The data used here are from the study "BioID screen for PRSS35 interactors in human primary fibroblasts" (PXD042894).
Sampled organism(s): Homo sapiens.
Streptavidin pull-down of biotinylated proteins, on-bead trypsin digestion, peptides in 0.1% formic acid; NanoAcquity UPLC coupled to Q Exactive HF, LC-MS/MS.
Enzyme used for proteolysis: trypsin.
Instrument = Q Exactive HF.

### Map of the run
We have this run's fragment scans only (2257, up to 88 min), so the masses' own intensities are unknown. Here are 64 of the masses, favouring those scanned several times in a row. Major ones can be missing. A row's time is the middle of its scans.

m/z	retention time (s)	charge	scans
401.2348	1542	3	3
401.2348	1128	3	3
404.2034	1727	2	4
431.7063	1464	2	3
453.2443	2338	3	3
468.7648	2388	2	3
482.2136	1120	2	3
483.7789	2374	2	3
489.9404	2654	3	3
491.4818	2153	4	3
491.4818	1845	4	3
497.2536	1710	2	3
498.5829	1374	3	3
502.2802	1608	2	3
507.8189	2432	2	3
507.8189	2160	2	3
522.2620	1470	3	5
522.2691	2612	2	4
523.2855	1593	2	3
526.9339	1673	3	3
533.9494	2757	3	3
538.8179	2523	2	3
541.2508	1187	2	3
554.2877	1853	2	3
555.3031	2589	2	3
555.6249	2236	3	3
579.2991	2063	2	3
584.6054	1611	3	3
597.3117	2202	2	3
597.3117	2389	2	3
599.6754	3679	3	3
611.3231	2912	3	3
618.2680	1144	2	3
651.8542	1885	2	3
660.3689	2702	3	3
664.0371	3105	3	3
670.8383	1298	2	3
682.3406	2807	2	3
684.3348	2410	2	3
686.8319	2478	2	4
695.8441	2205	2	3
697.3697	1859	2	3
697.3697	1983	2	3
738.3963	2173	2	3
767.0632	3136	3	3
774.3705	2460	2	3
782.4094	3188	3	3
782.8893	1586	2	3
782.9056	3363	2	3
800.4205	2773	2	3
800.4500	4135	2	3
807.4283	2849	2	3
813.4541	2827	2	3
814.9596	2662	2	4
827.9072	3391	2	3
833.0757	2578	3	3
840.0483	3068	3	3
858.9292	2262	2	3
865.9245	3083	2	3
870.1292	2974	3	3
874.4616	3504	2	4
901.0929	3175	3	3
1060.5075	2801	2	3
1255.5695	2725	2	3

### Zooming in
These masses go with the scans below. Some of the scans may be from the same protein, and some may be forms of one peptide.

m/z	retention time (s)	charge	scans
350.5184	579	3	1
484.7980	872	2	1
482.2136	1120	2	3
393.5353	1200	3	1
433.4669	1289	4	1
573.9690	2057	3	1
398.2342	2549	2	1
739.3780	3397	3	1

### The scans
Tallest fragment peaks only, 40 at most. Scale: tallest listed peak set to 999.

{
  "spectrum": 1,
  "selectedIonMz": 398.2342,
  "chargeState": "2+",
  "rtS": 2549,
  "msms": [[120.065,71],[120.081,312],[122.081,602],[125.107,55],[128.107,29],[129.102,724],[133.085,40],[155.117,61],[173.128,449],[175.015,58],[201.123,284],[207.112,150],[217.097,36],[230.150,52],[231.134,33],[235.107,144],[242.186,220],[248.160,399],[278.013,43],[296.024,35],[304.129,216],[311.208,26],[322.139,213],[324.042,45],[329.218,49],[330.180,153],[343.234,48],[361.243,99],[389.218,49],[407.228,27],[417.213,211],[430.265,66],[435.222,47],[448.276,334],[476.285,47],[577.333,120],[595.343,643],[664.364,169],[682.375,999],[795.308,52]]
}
Sequence: SLFSITK
Certainty: good, 90%
Other candidates: LSFSITK, speculative, 5%
Assignments for the first candidate:
248.160 → y2 +TK
361.243 → y3 +I
448.276 → y4 +S
595.343 → y5 +F
201.123 → b2 +SL
435.222 → b4 +FS
129.102 → y1-H2O
230.150 → y2-H2O
231.134 → y2-NH3
343.234 → y3-H2O
430.265 → y4-H2O
577.333 → y5-H2O
330.180 → b3-H2O
417.213 → b4-H2O
173.128 → a2
407.228 → a4
207.112 → FS-CO internal
217.097 → FS-H2O internal
235.107 → FS internal
120.081 → Imm-F

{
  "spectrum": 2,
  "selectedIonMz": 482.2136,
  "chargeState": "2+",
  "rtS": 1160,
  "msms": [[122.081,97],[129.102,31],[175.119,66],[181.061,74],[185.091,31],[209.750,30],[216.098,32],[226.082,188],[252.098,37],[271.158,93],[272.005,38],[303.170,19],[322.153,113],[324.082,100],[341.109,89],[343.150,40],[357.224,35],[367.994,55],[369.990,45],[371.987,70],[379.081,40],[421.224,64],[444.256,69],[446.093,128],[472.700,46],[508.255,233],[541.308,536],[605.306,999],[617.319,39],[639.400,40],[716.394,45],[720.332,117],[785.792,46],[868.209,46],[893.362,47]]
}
Sequence: ENDPSVM(ox)R
Certainty: firm, 99%
Assignments:
175.119 → y1 +R
322.153 → y2 +M(ox)
421.224 → y3 +V
508.255 → y4 +S
605.306 → y5 +P
720.332 → y6 +D
357.224 → y3-CH4SO
444.256 → y4-CH4SO
541.308 → y5-CH4SO
226.082 → b2-H2O
341.109 → b3-H2O
216.098 → a2
185.091 → PS internal

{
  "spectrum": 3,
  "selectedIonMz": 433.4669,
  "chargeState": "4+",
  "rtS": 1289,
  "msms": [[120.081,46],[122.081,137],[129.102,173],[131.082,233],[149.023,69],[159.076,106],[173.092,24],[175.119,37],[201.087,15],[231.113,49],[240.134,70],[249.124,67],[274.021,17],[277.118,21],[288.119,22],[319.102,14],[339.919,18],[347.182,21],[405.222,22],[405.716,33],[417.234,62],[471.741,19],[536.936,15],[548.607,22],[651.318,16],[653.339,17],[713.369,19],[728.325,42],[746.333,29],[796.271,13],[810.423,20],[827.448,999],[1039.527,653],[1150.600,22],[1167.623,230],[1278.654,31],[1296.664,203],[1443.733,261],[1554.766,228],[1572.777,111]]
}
Sequence: SAEFEKPDPTRNPSR
Certainty: firm, 99%
Assignments:
175.119 → y1 +R
827.448 → y7
471.741 → y8++ +D
1039.527 → y9 +P
347.182 → y9+++
1167.623 → y10 +K
1296.664 → y11 +E
1443.733 → y12 +F
1572.777 → y13 +E
548.607 → y14+++ +A
159.076 → b2 +SA
288.119 → b3 +E
713.369 → y6-NH3
810.423 → y7-NH3
405.222 → y7-H2O++
405.716 → y7-NH3++
1150.600 → y10-NH3
1278.654 → y11-H2O
1554.766 → y13-H2O
131.082 → a2
173.092 → AE-CO internal
201.087 → AE internal
249.124 → EF-CO internal
277.118 → EF internal
653.339 → PTRNPS internal
120.081 → Imm-F

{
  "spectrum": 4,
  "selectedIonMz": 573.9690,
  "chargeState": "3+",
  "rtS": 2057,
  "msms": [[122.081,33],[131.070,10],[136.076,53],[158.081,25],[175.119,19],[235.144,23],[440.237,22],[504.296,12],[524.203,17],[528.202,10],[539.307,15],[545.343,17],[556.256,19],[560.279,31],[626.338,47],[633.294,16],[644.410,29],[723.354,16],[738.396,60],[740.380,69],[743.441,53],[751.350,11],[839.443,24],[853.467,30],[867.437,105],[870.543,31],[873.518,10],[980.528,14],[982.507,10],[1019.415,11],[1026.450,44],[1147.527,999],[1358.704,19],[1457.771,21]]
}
Sequence: RAYIAYELNSVQHR
Certainty: firm, 99%
Assignments:
175.119 → y1 +R
440.237 → y3 +QH
539.307 → y4 +V
626.338 → y5 +S
740.380 → y6 +N
853.467 → y7 +L
982.507 → y8 +E
504.296 → b4
738.396 → b6 +AY
867.437 → b7 +E
980.528 → b8 +L
723.354 → y6-NH3
839.443 → a7
136.076 → Imm-Y

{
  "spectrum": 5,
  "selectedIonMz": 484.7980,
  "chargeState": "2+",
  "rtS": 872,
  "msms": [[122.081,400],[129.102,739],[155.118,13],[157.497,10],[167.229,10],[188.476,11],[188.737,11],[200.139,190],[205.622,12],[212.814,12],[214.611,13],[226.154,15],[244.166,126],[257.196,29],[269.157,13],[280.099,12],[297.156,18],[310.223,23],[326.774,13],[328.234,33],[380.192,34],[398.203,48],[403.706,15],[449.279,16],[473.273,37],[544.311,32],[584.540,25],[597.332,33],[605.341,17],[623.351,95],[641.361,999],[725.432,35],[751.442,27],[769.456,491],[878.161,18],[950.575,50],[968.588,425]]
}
Sequence: AKKPAGATPK
Certainty: firm, 99%
Assignments:
244.166 → y2 +PK
473.273 → y5 +GAT
544.311 → y6 +A
641.361 → y7 +P
769.456 → y8 +K
449.279 → y9++ +K
200.139 → b2 +AK
328.234 → b3 +K
725.432 → b8
129.102 → y1-H2O
226.154 → y2-H2O
623.351 → y7-H2O
751.442 → y8-H2O
310.223 → b3-H2O
968.588 → precursor
257.196 → KK internal
297.156 → PAGA internal
398.203 → PAGAT internal

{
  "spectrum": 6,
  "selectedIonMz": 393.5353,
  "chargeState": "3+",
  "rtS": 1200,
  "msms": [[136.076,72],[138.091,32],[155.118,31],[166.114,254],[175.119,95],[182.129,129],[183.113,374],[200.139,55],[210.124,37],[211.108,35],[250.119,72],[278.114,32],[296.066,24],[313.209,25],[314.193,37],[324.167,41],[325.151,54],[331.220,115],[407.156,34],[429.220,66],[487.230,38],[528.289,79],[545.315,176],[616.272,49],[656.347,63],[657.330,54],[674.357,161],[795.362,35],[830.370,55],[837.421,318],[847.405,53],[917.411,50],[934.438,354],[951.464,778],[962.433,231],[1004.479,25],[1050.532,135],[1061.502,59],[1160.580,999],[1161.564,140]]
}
Sequence: QVNYEVDRR
Certainty: firm, 99%
Assignments:
175.119 → y1 +R
331.220 → y2 +R
166.114 → y2++
545.315 → y4 +VD
674.357 → y5 +E
837.421 → y6 +Y
951.464 → y7 +N
1050.532 → y8 +V
1004.479 → b8
313.209 → y2-H2O
314.193 → y2-NH3
429.220 → y3-NH3
528.289 → y4-NH3
656.347 → y5-H2O
657.330 → y5-NH3
934.438 → y7-NH3
210.124 → b2-H2O
211.108 → b2-NH3
324.167 → b3-H2O
325.151 → b3-NH3
487.230 → b4-H2O
616.272 → b5-H2O
830.370 → b7-H2O
200.139 → a2
250.119 → NY-CO internal
278.114 → NY internal
407.156 → NYE internal
136.076 → Imm-Y

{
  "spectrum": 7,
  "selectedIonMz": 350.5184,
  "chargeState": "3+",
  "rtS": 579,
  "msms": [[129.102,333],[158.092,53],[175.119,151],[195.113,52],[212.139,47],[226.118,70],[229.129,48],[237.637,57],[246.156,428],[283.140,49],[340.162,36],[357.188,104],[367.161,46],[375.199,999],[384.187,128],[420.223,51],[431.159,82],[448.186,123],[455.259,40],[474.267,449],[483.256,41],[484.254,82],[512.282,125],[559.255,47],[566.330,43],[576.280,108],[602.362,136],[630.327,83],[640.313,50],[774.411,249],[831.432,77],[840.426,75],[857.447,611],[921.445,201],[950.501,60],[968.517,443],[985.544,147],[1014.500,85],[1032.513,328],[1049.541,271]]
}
Sequence: KM(ox)GDKVEAR
Certainty: firm, 99%
Assignments:
175.119 → y1 +R
246.156 → y2 +A
375.199 → y3 +E
474.267 → y4 +V
237.637 → y4++
602.362 → y5 +K
774.411 → y7 +GD
921.445 → y8 +M(ox)
448.186 → b4
576.280 → b5 +K
158.092 → y1-NH3
229.129 → y2-NH3
357.188 → y3-H2O
857.447 → y8-CH4SO
212.139 → b2-CH4SO
384.187 → b4-CH4SO
431.159 → b4-NH3
512.282 → b5-CH4SO
559.255 → b5-NH3
1049.541 → precursor

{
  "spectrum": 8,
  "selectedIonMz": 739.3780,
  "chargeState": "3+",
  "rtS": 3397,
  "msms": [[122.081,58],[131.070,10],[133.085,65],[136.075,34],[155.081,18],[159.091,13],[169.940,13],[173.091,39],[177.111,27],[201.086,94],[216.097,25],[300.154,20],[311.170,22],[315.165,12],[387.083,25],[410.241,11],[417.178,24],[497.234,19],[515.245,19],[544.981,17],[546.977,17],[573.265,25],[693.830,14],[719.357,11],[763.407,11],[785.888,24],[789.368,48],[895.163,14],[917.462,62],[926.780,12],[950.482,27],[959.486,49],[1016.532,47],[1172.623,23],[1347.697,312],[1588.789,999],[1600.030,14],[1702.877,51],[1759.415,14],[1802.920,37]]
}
Sequence: AEVNTIPGFDGVVKDAEEAVR
Certainty: good, 90%
Assignments:
789.368 → y7
917.462 → y8 +K
1016.532 → y9 +V
1172.623 → y11 +GV
1588.789 → y15
1802.920 → y17 +TI
201.086 → b2 +AE
300.154 → b3 +V
515.245 → b5 +NT
785.888 → y15-H2O++
497.234 → b5-H2O
173.091 → a2
155.081 → PG internal
216.097 → NT internal
315.165 → VNT internal
417.178 → PGFD internal
573.265 → PGFDGV internal

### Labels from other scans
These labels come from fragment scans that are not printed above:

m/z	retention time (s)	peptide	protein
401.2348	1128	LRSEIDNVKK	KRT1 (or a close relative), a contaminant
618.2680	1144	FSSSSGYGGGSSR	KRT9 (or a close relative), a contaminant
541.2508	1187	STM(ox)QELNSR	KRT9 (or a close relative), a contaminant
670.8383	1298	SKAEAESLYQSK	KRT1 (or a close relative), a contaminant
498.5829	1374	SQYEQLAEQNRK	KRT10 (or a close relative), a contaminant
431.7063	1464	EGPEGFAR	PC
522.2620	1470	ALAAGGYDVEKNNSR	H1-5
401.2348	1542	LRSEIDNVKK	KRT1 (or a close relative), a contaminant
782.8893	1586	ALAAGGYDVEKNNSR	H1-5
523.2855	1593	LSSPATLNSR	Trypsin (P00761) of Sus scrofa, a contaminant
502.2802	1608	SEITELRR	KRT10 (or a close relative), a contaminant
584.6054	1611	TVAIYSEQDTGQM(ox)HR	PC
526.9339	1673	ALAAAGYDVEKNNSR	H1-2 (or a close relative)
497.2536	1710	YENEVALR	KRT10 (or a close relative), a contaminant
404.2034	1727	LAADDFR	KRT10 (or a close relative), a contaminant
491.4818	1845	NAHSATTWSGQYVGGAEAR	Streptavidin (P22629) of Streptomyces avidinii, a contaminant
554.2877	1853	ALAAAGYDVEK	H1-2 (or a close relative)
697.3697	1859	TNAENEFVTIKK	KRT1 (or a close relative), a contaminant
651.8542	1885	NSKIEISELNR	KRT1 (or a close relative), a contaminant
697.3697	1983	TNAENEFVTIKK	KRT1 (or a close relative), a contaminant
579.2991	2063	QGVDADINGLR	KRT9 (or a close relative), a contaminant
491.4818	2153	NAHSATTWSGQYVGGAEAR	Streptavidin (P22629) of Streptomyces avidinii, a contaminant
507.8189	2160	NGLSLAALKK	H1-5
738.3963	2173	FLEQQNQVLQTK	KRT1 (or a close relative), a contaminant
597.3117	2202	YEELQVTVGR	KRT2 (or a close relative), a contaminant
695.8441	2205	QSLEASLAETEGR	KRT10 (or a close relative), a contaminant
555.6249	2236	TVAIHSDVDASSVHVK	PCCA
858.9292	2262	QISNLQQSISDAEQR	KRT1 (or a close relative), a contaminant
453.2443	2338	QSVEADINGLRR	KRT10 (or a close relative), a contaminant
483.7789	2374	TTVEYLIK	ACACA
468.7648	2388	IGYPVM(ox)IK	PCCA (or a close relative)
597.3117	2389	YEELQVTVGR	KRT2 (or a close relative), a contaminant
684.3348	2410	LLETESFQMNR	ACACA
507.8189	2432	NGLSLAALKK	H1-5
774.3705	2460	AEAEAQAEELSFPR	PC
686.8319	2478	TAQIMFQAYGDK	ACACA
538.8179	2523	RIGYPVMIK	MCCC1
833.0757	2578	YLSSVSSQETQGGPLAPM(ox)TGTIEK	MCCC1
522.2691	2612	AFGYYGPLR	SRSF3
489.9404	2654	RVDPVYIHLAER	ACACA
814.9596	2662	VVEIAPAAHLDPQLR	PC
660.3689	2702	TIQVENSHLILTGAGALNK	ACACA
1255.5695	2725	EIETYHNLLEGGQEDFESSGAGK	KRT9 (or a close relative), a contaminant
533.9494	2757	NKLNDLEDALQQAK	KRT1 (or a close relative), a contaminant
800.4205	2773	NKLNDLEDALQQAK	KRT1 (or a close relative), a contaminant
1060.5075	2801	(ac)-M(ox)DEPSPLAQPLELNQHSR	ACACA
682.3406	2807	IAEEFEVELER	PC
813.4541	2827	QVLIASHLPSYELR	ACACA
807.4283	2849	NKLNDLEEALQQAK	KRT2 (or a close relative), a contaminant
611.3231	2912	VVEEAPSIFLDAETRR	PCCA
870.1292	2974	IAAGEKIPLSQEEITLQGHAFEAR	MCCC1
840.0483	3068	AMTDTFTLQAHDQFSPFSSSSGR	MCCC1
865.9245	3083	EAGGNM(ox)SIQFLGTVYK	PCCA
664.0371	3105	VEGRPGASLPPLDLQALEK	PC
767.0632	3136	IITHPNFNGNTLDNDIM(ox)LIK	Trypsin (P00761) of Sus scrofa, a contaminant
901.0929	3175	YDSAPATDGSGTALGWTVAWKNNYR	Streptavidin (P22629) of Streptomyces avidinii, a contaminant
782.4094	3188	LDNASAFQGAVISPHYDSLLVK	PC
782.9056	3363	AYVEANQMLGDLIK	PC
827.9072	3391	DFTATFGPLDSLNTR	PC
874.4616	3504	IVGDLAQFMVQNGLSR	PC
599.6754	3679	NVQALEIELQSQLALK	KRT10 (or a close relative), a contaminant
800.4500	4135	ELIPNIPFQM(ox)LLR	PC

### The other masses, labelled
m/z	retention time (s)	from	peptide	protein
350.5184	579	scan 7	KM(ox)GDKVEAR	PC
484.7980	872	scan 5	AKKPAGATPK	H1-5
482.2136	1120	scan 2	ENDPSVM(ox)R	ACACA
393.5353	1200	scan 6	QVNYEVDRR	ACACA
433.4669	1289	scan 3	SAEFEKPDPTRNPSR	ZCCHC17
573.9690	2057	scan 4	RAYIAYELNSVQHR	ACACA
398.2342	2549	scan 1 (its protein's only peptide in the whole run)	SLFSITK	BACH2 (rests on one peptide)
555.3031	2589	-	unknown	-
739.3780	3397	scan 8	AEVNTIPGFDGVVKDAEEAVR	PCCA

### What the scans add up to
- Scans 2, 4 and 6: 3 peptides of Acetyl-CoA carboxylase 1 (ACACA, Q13085). These scans cover residues 748-755, 1156-1169 and 1339-1347 of its 2346 residues.